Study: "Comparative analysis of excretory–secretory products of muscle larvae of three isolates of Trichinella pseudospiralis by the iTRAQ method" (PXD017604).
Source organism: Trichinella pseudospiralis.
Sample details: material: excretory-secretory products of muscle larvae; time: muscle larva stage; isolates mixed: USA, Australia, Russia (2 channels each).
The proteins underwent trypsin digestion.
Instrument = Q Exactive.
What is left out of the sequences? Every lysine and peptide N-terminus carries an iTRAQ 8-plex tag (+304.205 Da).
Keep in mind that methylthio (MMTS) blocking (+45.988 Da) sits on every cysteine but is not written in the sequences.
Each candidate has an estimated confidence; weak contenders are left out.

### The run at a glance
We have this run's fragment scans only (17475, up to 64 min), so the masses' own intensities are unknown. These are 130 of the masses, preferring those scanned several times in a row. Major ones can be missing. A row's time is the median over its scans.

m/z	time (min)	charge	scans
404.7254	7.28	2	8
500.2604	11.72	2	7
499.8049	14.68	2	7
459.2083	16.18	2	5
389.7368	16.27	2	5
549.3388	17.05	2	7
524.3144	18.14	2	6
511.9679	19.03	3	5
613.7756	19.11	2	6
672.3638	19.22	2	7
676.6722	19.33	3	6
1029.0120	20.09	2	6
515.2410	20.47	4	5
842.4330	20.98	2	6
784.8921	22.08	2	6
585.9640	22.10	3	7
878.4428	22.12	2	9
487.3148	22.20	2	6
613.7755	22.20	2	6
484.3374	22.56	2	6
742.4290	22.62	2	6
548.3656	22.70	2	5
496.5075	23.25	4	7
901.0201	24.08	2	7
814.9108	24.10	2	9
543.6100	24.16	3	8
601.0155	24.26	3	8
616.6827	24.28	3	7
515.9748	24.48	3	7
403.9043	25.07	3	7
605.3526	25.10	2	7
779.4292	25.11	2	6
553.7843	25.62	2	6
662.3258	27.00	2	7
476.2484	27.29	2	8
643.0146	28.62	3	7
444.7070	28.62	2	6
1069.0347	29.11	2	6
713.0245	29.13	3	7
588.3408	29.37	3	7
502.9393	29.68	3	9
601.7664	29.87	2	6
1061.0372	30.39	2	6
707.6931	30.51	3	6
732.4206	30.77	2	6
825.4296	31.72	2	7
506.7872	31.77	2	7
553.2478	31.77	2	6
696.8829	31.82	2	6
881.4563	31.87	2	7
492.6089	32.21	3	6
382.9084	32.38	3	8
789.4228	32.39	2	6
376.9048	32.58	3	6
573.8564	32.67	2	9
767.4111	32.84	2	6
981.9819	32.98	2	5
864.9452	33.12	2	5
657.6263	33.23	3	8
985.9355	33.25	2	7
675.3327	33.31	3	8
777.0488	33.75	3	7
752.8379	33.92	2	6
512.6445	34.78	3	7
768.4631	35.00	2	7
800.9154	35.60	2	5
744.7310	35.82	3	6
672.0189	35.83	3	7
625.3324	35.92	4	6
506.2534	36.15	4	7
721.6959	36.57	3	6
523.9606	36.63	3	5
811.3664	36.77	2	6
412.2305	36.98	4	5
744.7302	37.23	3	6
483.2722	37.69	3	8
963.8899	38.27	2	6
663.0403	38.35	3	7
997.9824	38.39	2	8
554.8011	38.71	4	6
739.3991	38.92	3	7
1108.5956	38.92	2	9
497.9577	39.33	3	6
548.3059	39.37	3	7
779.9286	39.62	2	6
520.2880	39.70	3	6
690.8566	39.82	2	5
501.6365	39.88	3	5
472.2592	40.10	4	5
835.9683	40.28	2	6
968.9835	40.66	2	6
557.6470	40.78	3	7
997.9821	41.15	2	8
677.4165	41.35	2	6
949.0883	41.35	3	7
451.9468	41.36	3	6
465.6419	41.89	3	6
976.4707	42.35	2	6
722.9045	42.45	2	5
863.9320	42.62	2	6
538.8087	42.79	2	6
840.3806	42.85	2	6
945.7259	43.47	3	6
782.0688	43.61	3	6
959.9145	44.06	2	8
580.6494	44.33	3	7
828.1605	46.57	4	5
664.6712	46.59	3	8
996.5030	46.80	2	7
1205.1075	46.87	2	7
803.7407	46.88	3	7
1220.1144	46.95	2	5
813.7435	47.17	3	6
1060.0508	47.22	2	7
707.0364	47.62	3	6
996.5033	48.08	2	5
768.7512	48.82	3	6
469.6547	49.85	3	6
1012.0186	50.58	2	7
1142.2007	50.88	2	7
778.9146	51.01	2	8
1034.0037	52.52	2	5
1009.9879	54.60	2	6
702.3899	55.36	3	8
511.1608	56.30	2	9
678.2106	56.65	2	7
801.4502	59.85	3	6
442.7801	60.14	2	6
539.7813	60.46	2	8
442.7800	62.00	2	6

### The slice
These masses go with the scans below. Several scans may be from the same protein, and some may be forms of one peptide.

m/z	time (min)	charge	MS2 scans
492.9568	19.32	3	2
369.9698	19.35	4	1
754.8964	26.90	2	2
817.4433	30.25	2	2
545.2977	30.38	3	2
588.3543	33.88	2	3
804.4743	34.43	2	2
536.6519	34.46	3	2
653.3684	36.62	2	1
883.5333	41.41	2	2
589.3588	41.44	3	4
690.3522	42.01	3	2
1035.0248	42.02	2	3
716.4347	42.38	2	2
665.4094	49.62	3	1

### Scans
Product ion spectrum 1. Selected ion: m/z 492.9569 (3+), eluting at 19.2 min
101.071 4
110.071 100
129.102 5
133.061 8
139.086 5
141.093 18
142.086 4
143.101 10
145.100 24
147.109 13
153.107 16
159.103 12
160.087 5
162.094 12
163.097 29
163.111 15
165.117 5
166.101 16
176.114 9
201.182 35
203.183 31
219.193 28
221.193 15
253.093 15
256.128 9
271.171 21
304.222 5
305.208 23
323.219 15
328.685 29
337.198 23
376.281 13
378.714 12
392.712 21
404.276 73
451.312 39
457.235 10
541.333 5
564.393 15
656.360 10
Peptide call: VHDQEIK (prob. 0.98)
Protein: Intermediate filament protein ifa-1 (ifa-1, A0A0V1F7E5)
Ions assigned: 101.07 = imm Q, 110.07 = imm H, 271.17 = b2++, 305.21 = intact tag, 328.69 = b3++, 376.28 = a1, 392.71 = b4++, 404.28 = b1, 451.31 = y1, 457.24 = b5++, 541.33 = b2, 564.39 = y2, 656.36 = b3

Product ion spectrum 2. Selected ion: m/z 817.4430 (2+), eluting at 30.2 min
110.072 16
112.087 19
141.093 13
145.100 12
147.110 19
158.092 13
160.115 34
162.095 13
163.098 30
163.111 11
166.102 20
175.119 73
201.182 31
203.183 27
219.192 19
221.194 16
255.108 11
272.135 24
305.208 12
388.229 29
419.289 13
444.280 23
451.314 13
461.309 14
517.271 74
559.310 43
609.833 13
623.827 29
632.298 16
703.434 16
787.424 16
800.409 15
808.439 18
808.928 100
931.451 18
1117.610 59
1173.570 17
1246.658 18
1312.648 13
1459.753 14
Peptide call: RIEGLEDEVNR (prob. 0.99)
Protein: Intermediate filament protein ifa-1 (ifa-1, A0A0V1F7E5)
Ions assigned: 112.09 = imm R-NH3, 158.09 = y1-NH3, 175.12 = y1, 272.14 = y2-NH3, 388.23 = y3, 461.31 = b1, 517.27 = y4, 559.31 = b7++, 623.83 = b8++, 632.30 = y5, 703.43 = b3, 808.44 = p-H2O++, 808.93 = p-NH3++, 931.45 = y8, 1117.61 = b7, 1173.57 = y10, 1246.66 = b8, 1459.75 = b10

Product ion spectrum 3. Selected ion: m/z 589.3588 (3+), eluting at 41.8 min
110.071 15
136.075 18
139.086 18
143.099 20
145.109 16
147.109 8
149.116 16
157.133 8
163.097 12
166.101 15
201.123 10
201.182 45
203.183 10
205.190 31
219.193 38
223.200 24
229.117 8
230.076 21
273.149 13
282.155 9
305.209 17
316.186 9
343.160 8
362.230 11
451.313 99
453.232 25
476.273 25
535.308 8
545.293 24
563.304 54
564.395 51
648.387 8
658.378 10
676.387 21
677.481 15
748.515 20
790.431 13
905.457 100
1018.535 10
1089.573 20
Peptide call: ALDEGDIAILK (prob. 0.90)
Protein: 26S protease regulatory subunit 7 (Psmc2, A0A0V1FX76)
Ions assigned: 305.21 = intact tag, 451.31 = y1, 564.40 = y2, 677.48 = y3, 748.52 = y4, 790.43 = b5, 905.46 = b6, 1018.54 = b7, 1089.57 = b8

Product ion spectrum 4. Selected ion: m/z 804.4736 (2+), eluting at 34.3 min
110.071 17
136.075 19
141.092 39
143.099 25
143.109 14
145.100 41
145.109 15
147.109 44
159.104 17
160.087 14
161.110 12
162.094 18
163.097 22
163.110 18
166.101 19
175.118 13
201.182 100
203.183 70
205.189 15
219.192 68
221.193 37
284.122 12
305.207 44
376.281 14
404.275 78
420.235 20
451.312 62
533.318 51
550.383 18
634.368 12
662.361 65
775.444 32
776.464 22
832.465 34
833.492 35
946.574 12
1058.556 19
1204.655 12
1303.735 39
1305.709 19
Peptide call: VEELGPEVK (prob. 0.99)
Protein: mitogen-activated protein kinase kinase kinase (Pappa, A0A0V1JVP4)
Ions assigned: 284.12 = int GPE, 305.21 = intact tag, 376.28 = a1, 404.28 = b1, 451.31 = y1, 533.32 = b2, 550.38 = y2, 634.37 = a3, 662.36 = b3, 775.44 = b4, 776.46 = y4, 832.47 = b5, 833.49 = y5, 946.57 = y6, 1058.56 = b7, 1204.66 = y8

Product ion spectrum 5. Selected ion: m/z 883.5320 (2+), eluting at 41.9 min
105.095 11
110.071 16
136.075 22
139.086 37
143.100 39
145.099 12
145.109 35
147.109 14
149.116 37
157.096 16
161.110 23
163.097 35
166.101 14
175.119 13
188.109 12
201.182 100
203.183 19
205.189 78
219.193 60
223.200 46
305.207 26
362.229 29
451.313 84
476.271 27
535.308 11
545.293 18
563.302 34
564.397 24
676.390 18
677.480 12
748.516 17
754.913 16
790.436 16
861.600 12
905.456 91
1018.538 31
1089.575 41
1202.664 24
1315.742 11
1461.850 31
The same neutral mass as scan 3, in a different charge state and at about the same time. Shared peaks include that scan's b5, b6, b7, b8, y1, y2, y3 and y4.
Peptide call: ALDEGDIAILK (prob. 0.99)
Protein: 26S protease regulatory subunit 7 (Psmc2, A0A0V1FX76)
Ions assigned: 451.31 = y1, 564.40 = y2, 677.48 = y3, 748.52 = y4, 790.44 = b5, 861.60 = y5, 905.46 = b6, 1018.54 = b7, 1089.58 = b8, 1202.66 = b9, 1315.74 = b10

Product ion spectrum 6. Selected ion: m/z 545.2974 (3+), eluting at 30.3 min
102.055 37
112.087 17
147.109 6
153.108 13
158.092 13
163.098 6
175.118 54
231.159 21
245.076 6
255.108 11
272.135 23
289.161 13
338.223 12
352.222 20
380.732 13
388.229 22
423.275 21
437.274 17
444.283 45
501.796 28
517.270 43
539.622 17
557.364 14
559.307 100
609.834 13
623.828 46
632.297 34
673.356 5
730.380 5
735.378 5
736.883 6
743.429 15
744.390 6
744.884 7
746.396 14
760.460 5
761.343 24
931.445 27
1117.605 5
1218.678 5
Same neutral mass as scan 2, in a different charge state and at about the same time. The peaks in common include that scan's b7, b7++, b8++, y1, y3, y4, y5 and y8.
Peptide call: RIEGLEDEVNR (prob. 0.99)
Protein: Intermediate filament protein ifa-1 (ifa-1, A0A0V1F7E5)
Ions assigned: 102.06 = imm E, 112.09 = imm R-NH3, 158.09 = y1-NH3, 175.12 = y1, 231.16 = b1++, 245.08 = int ED, 272.14 = y2-NH3, 289.16 = y2, 352.22 = b3++, 380.73 = b4++, 388.23 = y3, 437.27 = b5++, 501.80 = b6++, 517.27 = y4, 539.62 = p-NH3+++, 557.36 = b2-NH3, 559.31 = b7++, 623.83 = b8++, 632.30 = y5, 673.36 = b9++, 730.38 = b10++, 743.43 = b4-NH3, 760.46 = b4, 761.34 = y6, 931.45 = y8, 1117.61 = b7

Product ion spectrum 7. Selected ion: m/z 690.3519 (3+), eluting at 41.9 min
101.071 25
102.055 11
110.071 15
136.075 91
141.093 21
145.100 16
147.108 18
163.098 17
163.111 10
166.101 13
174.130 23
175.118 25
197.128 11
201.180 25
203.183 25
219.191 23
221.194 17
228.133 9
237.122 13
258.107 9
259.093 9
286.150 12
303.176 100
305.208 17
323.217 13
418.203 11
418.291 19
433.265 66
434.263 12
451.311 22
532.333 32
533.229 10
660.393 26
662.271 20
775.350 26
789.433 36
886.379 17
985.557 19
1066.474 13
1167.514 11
Peptide call: QVQELTYQLEDDQR (prob. 0.99)
Protein: Intermediate filament protein ifa-1 (ifa-1, A0A0V1F7E5)
Ions assigned: 101.07 = imm Q, 102.06 = imm E, 136.08 = imm Y, 175.12 = y1, 228.13 = int VQ, 258.11 = int QE, 286.15 = y2-NH3, 303.18 = y2, 418.20 = y3, 433.27 = b1, 532.33 = b2, 533.23 = y4, 660.39 = b3, 662.27 = y5, 775.35 = y6, 789.43 = b4, 886.38 = y7-NH3, 985.56 = b6-H2O, 1066.47 = y8, 1167.51 = y9

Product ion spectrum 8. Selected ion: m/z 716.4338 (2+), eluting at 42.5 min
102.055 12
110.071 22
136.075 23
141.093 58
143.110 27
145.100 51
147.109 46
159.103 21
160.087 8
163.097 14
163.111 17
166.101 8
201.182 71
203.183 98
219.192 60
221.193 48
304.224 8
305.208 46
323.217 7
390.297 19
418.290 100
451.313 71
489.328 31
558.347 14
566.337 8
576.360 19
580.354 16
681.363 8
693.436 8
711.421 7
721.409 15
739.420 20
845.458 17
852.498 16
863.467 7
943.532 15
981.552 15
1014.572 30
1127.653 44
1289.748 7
Peptide call: LASYIEK (prob. 0.50); alternatively LASYLEK (prob. 0.50)
Protein: Intermediate filament protein ifa-1 (ifa-1, A0A0V1F7E5)
Ions assigned (best match): 102.06 = imm E, 136.08 = imm Y, 305.21 = intact tag, 390.30 = a1, 418.29 = b1, 451.31 = y1, 489.33 = b2, 558.35 = b3-H2O, 576.36 = b3, 580.35 = y2, 693.44 = y3, 711.42 = a4, 721.41 = b4-H2O, 739.42 = b4, 852.50 = b5, 943.53 = y5, 981.55 = b6, 1014.57 = y6

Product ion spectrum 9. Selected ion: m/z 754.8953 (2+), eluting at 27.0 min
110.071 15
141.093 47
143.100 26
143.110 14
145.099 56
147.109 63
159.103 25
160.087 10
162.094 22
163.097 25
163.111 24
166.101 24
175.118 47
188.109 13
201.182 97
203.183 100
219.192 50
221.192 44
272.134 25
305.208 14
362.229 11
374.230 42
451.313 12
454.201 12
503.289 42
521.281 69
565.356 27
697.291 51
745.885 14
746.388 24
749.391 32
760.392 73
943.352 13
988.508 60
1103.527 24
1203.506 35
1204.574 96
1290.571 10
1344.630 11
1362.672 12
Peptide call: TDLDQETLNR (prob. 0.99)
Protein: Intermediate filament protein ifa-1 (ifa-1, A0A0V1F7E5)
Ions assigned: 175.12 = y1, 272.13 = y2-NH3, 305.21 = intact tag, 503.29 = y4, 521.28 = b2, 745.89 = p-H2O++, 746.39 = p-NH3++, 749.39 = b4, 760.39 = y6, 988.51 = y8, 1103.53 = y9

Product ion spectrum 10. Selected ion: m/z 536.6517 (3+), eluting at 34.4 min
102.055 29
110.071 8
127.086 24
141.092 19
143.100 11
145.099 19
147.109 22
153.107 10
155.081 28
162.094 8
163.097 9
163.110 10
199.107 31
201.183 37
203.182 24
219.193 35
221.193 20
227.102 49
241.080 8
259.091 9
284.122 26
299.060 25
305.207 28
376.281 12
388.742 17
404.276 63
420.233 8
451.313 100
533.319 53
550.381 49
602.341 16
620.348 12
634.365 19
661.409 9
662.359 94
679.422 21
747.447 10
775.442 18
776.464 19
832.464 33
Same neutral mass as scan 4, at another charge and at about the same time. The peaks in common include scan 4's b1, b2, b3, b4, b5, y1 and y2.
Peptide call: VEELGPEVK (prob. 0.99)
Protein: mitogen-activated protein kinase kinase kinase (Pappa, A0A0V1JVP4)
Ions assigned: 102.06 = imm E, 127.09 = int GP-CO, 155.08 = int GP, 199.11 = int PE-CO, 227.10 = int PE, 241.08 = int EE-H2O, 259.09 = int EE, 284.12 = int GPE, 305.21 = intact tag, 376.28 = a1, 388.74 = y4++, 404.28 = b1, 451.31 = y1, 533.32 = b2, 550.38 = y2, 634.37 = a3, 661.41 = y3-H2O, 662.36 = b3, 679.42 = y3, 747.45 = a4, 775.44 = b4, 832.46 = b5

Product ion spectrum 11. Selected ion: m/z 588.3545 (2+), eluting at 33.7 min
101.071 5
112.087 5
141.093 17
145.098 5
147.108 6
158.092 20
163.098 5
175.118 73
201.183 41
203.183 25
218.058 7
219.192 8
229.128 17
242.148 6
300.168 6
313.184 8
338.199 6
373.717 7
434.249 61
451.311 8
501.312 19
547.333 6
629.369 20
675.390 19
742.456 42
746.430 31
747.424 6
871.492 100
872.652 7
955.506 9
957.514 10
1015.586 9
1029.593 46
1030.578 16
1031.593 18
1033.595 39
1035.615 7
Peptide call: ELQALAAR (prob. 0.95)
Protein: Intermediate filament protein ifa-1 (ifa-1, A0A0V1F7E5)
Ions assigned: 101.07 = imm Q, 112.09 = imm R-NH3, 158.09 = y1-NH3, 175.12 = y1, 229.13 = y2-NH3, 242.15 = int LQ, 300.17 = y3-NH3, 313.18 = int LQA, 434.25 = b1, 501.31 = y5, 547.33 = b2, 629.37 = y6, 675.39 = b3, 742.46 = y7, 746.43 = b4

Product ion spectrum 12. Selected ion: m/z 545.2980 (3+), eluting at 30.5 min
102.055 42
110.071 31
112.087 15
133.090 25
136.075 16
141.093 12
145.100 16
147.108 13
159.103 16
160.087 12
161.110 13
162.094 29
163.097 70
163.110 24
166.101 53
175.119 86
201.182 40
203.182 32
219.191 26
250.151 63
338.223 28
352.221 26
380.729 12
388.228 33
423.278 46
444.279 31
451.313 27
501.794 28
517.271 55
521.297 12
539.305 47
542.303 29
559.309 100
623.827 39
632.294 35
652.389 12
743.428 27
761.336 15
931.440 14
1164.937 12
Same neutral mass as scan 2, at another charge and at about the same time. The peaks in common include scan 2's b7++, b8++, y1, y3, y4, y5 and y8.
Peptide call: RIEGLEDEVNR (prob. 0.99)
Protein: Intermediate filament protein ifa-1 (ifa-1, A0A0V1F7E5)
Ions assigned: 102.06 = imm E, 112.09 = imm R-NH3, 175.12 = y1, 352.22 = b3++, 380.73 = b4++, 388.23 = y3, 501.79 = b6++, 517.27 = y4, 559.31 = b7++, 623.83 = b8++, 632.29 = y5, 743.43 = b4-NH3, 761.34 = y6, 931.44 = y8

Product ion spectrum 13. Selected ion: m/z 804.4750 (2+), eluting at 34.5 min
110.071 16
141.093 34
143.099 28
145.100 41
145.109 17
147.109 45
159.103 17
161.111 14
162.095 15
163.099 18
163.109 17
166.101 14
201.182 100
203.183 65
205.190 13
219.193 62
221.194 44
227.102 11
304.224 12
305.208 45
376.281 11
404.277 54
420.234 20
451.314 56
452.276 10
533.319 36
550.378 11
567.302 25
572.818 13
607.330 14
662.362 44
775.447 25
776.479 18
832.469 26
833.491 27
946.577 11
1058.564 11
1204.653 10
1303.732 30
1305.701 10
The same neutral mass as scan 10, at another charge and at about the same time. Recurring here: that scan's b1, b2, b3, b4, b5, y1 and y2.
Peptide call: VEELGPEVK (prob. 0.99)
Protein: mitogen-activated protein kinase kinase kinase (Pappa, A0A0V1JVP4)
Ions assigned: 305.21 = intact tag, 376.28 = a1, 404.28 = b1, 451.31 = y1, 533.32 = b2, 550.38 = y2, 662.36 = b3, 775.45 = b4, 776.48 = y4, 832.47 = b5, 833.49 = y5, 946.58 = y6, 1058.56 = b7, 1204.65 = y8

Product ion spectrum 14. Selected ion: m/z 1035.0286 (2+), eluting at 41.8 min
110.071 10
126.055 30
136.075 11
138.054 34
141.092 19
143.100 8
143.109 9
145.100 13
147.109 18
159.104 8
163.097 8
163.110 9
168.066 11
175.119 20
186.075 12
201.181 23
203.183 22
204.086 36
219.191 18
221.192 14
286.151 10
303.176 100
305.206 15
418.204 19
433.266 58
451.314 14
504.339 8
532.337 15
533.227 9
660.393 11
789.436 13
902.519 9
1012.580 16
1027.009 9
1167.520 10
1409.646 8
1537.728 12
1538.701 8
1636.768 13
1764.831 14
The same neutral mass as scan 7, at another charge and at about the same time. Recurring here: scan 7's b2, b3, b4, y1, y2, y3, y4 and y9.
Peptide call: QVQELTYQLEDDQR (prob. 0.99)
Protein: Intermediate filament protein ifa-1 (ifa-1, A0A0V1F7E5)
Ions assigned: 136.08 = imm Y, 175.12 = y1, 286.15 = y2-NH3, 303.18 = y2, 418.20 = y3, 433.27 = b1, 504.34 = a2, 532.34 = b2, 533.23 = y4, 660.39 = b3, 789.44 = b4, 902.52 = b5, 1167.52 = y9, 1409.65 = y11, 1636.77 = y13

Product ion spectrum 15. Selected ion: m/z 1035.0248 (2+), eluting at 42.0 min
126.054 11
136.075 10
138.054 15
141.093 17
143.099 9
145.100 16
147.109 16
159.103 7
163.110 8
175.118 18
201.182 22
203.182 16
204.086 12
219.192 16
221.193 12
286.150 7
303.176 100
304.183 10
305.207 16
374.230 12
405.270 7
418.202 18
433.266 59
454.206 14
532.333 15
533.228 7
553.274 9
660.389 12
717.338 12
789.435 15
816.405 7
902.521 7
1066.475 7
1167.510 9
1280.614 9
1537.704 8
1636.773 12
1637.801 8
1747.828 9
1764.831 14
The same neutral mass as scan 7, at another charge and at about the same time. Recurring here: scan 7's b3, b4, y1, y2, y3, y4, y8 and y9.
Peptide call: QVQELTYQLEDDQR (prob. 0.99)
Protein: Intermediate filament protein ifa-1 (ifa-1, A0A0V1F7E5)
Ions assigned: 136.08 = imm Y, 175.12 = y1, 286.15 = y2-NH3, 303.18 = y2, 405.27 = a1, 418.20 = y3, 433.27 = b1, 532.33 = b2, 533.23 = y4, 660.39 = b3, 789.44 = b4, 902.52 = b5, 1066.48 = y8, 1167.51 = y9, 1280.61 = y10, 1537.70 = y12, 1636.77 = y13

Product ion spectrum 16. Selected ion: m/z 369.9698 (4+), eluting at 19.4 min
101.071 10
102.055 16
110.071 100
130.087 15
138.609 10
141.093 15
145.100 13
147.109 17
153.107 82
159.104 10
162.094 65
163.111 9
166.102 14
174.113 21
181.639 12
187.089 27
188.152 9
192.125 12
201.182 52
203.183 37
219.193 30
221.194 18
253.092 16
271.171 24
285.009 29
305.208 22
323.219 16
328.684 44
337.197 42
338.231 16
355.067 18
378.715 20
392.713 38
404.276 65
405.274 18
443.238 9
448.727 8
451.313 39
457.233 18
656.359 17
The same neutral mass as scan 1, at another charge and at about the same time. Recurring here: that scan's b1, b2++, b3, b3++, b4++, b5++ and y1.
Peptide call: VHDQEIK (prob. 0.99)
Protein: Intermediate filament protein ifa-1 (ifa-1, A0A0V1F7E5)
Ions assigned: 101.07 = imm Q, 102.06 = imm E, 110.07 = imm H, 271.17 = b2++, 305.21 = intact tag, 328.68 = b3++, 392.71 = b4++, 404.28 = b1, 451.31 = y1, 457.23 = b5++, 656.36 = b3

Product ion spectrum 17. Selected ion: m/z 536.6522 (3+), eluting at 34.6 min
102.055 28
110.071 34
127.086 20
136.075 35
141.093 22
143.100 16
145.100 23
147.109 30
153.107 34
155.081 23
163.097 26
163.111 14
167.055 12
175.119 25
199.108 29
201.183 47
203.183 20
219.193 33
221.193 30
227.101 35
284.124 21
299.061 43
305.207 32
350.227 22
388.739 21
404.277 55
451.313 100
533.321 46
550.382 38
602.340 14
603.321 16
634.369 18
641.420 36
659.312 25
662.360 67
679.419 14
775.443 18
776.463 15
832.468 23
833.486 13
The same neutral mass as scan 13, in a different charge state and at about the same time. The peaks in common include that scan's b1, b2, b3, b4, b5, y1 and y2.
Peptide call: VEELGPEVK (prob. 0.99)
Protein: mitogen-activated protein kinase kinase kinase (Pappa, A0A0V1JVP4)
Ions assigned: 102.06 = imm E, 284.12 = int GPE, 305.21 = intact tag, 388.74 = y4++, 404.28 = b1, 451.31 = y1, 533.32 = b2, 550.38 = y2, 634.37 = a3, 662.36 = b3, 679.42 = y3, 775.44 = b4, 832.47 = b5

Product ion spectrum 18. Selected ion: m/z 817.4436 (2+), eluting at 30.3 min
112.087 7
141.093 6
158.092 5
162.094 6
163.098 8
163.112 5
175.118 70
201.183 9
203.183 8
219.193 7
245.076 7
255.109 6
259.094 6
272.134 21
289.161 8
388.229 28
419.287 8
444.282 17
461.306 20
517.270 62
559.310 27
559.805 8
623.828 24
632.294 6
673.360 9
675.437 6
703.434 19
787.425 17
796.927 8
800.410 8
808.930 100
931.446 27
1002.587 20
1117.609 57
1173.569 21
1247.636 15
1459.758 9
The same neutral mass as scan 12, at another charge and at about the same time. Recurring here: that scan's b7++, b8++, y1, y3, y4, y5 and y8.
Peptide call: RIEGLEDEVNR (prob. 0.99)
Protein: Intermediate filament protein ifa-1 (ifa-1, A0A0V1F7E5)
Ions assigned: 112.09 = imm R-NH3, 158.09 = y1-NH3, 175.12 = y1, 245.08 = int ED, 272.13 = y2-NH3, 289.16 = y2, 388.23 = y3, 461.31 = b1, 517.27 = y4, 559.31 = b7++, 623.83 = b8++, 632.29 = y5, 673.36 = b9++, 675.44 = a3, 703.43 = b3, 808.93 = p-NH3++, 931.45 = y8, 1002.59 = b6, 1117.61 = b7, 1173.57 = y10, 1459.76 = b10

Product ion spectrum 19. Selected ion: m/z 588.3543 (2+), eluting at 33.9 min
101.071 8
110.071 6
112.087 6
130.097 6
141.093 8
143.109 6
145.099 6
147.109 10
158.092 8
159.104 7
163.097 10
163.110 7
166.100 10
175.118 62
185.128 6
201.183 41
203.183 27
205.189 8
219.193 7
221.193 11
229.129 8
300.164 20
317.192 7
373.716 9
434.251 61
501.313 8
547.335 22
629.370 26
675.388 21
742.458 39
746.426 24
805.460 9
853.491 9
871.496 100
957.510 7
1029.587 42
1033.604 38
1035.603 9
Same precursor as scan 11 and at about the same time. Shared peaks include that scan's b1, b2, b3, b4, y1, y5, y6 and y7.
Peptide call: ELQALAAR (prob. 0.99)
Protein: Intermediate filament protein ifa-1 (ifa-1, A0A0V1F7E5)
Ions assigned: 101.07 = imm Q, 112.09 = imm R-NH3, 158.09 = y1-NH3, 175.12 = y1, 185.13 = int AL, 229.13 = y2-NH3, 300.16 = y3-NH3, 317.19 = y3, 434.25 = b1, 501.31 = y5, 547.34 = b2, 629.37 = y6, 675.39 = b3, 742.46 = y7, 746.43 = b4

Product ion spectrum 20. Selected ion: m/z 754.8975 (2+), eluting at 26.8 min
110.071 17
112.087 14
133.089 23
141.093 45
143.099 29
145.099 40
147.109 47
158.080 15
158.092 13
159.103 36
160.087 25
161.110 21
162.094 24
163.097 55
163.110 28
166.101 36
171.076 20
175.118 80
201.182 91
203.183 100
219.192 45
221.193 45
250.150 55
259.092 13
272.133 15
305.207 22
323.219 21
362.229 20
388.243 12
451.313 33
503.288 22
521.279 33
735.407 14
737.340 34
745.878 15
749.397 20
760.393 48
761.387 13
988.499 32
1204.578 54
Same precursor as scan 9 and at about the same time. Shared peaks include that scan's b2, b4, y1, y4, y6 and y8.
Peptide call: TDLDQETLNR (prob. 0.90)
Protein: Intermediate filament protein ifa-1 (ifa-1, A0A0V1F7E5)
Ions assigned: 112.09 = imm R-NH3, 158.09 = y1-NH3, 175.12 = y1, 272.13 = y2-NH3, 503.29 = y4, 521.28 = b2, 745.88 = p-H2O++, 749.40 = b4, 760.39 = y6, 988.50 = y8

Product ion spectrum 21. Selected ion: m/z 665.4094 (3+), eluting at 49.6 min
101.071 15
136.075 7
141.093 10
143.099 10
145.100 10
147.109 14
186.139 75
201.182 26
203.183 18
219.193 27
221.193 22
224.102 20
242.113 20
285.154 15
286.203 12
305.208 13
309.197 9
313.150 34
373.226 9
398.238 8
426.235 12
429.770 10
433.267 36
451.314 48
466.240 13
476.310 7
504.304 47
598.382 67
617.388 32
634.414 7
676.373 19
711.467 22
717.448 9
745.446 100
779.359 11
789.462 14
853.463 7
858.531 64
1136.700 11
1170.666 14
Peptide call: QALQIPSGALIFK (prob. 0.99)
Protein: mitogen-activated protein kinase kinase kinase (Pappa, A0A0V1JVP4)
Ions assigned: 101.07 = imm Q, 224.10 = int PSG-H2O, 242.11 = int PSG, 313.15 = int PSGA, 426.24 = int QIPS, 433.27 = b1, 451.31 = y1, 476.31 = a2, 504.30 = b2, 598.38 = y2, 617.39 = b3, 711.47 = y3, 717.45 = a4, 745.45 = b4, 858.53 = b5, 1136.70 = y8, 1170.67 = b9

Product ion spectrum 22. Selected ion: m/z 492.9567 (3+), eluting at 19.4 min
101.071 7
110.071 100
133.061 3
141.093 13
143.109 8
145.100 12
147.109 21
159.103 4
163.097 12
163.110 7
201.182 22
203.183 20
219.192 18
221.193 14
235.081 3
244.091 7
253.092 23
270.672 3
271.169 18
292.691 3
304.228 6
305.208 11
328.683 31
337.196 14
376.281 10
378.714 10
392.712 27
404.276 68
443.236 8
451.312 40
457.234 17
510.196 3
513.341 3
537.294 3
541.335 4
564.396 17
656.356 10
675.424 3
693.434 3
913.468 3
Same precursor as scan 1 and at about the same time. The peaks in common include scan 1's b2, b2++, b3, b3++, b4++, b5++, y1 and y2.
Peptide call: VHDQEIK (prob. 0.99)
Protein: Intermediate filament protein ifa-1 (ifa-1, A0A0V1F7E5)
Ions assigned: 101.07 = imm Q, 110.07 = imm H, 244.09 = int DQ, 253.09 = int HD, 271.17 = b2++, 305.21 = intact tag, 328.68 = b3++, 376.28 = a1, 392.71 = b4++, 404.28 = b1, 451.31 = y1, 457.23 = b5++, 513.34 = a2, 537.29 = y6++, 541.34 = b2, 564.40 = y2, 656.36 = b3, 675.42 = y3-H2O, 693.43 = y3, 913.47 = b5

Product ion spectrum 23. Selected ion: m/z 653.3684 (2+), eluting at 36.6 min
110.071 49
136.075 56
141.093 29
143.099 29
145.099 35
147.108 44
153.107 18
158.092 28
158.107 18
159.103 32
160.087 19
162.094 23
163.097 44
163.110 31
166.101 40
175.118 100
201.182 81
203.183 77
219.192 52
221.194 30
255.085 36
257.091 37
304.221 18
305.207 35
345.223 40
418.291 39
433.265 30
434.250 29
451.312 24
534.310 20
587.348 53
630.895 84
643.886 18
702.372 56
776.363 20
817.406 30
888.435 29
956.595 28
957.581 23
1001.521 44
Peptide call: LAN(deam)DLEGLR (prob. 0.99)
Protein: Intermediate filament protein ifa-1 (ifa-1, A0A0V1F7E5)
Ions assigned: 158.09 = y1-NH3, 175.12 = y1, 345.22 = y3, 418.29 = b1, 587.35 = y5, 702.37 = y6, 817.41 = y7, 888.44 = y8, 1001.52 = b7-NH3

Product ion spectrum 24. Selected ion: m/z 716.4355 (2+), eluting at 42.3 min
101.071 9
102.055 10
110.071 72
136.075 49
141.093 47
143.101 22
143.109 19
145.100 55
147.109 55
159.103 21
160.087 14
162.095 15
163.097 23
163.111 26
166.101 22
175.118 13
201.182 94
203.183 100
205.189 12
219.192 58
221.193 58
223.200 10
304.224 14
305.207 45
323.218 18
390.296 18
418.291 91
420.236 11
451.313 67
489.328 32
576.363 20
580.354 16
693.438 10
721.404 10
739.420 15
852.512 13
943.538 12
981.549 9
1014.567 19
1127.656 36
Peptide call: LASYIEK (prob. 0.50); alternatively LASYLEK (prob. 0.50)
Protein: Intermediate filament protein ifa-1 (ifa-1, A0A0V1F7E5)
Ions assigned (best match): 102.06 = imm E, 136.08 = imm Y, 390.30 = a1, 418.29 = b1, 420.24 = y4-NH3++, 451.31 = y1, 489.33 = b2, 576.36 = b3, 580.35 = y2, 693.44 = y3, 721.40 = b4-H2O, 739.42 = b4, 852.51 = b5, 943.54 = y5, 981.55 = b6, 1014.57 = y6

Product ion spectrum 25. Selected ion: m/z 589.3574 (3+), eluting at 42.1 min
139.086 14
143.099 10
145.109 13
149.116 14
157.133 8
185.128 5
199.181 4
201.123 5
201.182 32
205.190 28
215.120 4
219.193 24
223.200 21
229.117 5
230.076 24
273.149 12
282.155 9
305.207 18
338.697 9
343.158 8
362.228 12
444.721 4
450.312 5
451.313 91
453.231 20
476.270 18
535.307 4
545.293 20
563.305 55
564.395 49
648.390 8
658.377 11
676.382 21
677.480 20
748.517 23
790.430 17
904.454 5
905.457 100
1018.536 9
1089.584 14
Same neutral mass as scan 5, at another charge and at about the same time. The peaks in common include that scan's b5, b6, b7, b8, y1, y2, y3 and y4.
Peptide call: ALDEGDIAILK (prob. 0.99)
Protein: 26S protease regulatory subunit 7 (Psmc2, A0A0V1FX76)
Ions assigned: 157.13 = int IA-CO, 185.13 = int IA, 201.12 = int LD-CO, 229.12 = int LD, 451.31 = y1, 564.40 = y2, 677.48 = y3, 748.52 = y4, 790.43 = b5, 905.46 = b6, 1018.54 = b7, 1089.58 = b8

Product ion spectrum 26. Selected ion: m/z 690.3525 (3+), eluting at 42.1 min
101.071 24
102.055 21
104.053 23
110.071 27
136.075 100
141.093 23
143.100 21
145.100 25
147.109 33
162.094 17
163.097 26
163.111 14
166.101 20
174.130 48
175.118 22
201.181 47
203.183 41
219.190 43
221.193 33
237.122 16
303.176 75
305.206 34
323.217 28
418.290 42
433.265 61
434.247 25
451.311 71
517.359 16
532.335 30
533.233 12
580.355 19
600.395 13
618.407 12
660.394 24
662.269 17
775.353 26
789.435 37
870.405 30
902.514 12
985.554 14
The same neutral mass as scan 15, in a different charge state and at about the same time. The peaks in common include that scan's b1, b2, b3, b4, b5, y1, y2 and y4.
Peptide call: QVQELTYQLEDDQR (prob. 0.99)
Protein: Intermediate filament protein ifa-1 (ifa-1, A0A0V1F7E5)
Ions assigned: 101.07 = imm Q, 102.06 = imm E, 136.08 = imm Y, 175.12 = y1, 303.18 = y2, 433.27 = b1, 532.34 = b2, 533.23 = y4, 660.39 = b3, 662.27 = y5, 775.35 = y6, 789.44 = b4, 902.51 = b5, 985.55 = b6-H2O

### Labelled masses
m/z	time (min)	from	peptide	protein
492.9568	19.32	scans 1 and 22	VHDQEIK	ifa-1
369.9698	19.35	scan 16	VHDQEIK	ifa-1
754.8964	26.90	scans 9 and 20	TDLDQETLNR	ifa-1
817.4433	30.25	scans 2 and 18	RIEGLEDEVNR	ifa-1
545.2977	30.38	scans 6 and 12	RIEGLEDEVNR	ifa-1
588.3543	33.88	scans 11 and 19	ELQALAAR	ifa-1
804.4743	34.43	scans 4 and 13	VEELGPEVK	Pappa
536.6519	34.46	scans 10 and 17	VEELGPEVK	Pappa
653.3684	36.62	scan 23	LAN(deam)DLEGLR	ifa-1
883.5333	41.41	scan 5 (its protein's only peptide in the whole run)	ALDEGDIAILK	Psmc2 (rests on one peptide)
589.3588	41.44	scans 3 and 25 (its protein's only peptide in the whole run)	ALDEGDIAILK	Psmc2 (rests on one peptide)
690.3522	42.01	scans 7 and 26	QVQELTYQLEDDQR	ifa-1
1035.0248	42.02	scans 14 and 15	QVQELTYQLEDDQR	ifa-1
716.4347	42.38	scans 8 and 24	LASYIEK (I or L uncertain)	ifa-1
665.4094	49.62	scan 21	QALQIPSGALIFK	Pappa

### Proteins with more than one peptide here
- Scans 1, 2, 6, 7, 8, 9, 11, 12, 14, 15, 16, 18, 19, 20, 22, 23, 24 and 26: 7 peptides of Intermediate filament protein ifa-1 (ifa-1, A0A0V1F7E5). These scans cover residues 139-145, 156-164, 251-261, 278-287, 307-321 and 413-426 of its 642 residues.
- Scans 4, 10, 13, 17 and 21: 2 peptides of mitogen-activated protein kinase kinase kinase (Pappa, A0A0V1JVP4). These scans cover residues 4631-4639 and 4809-4821 of its 4945 residues.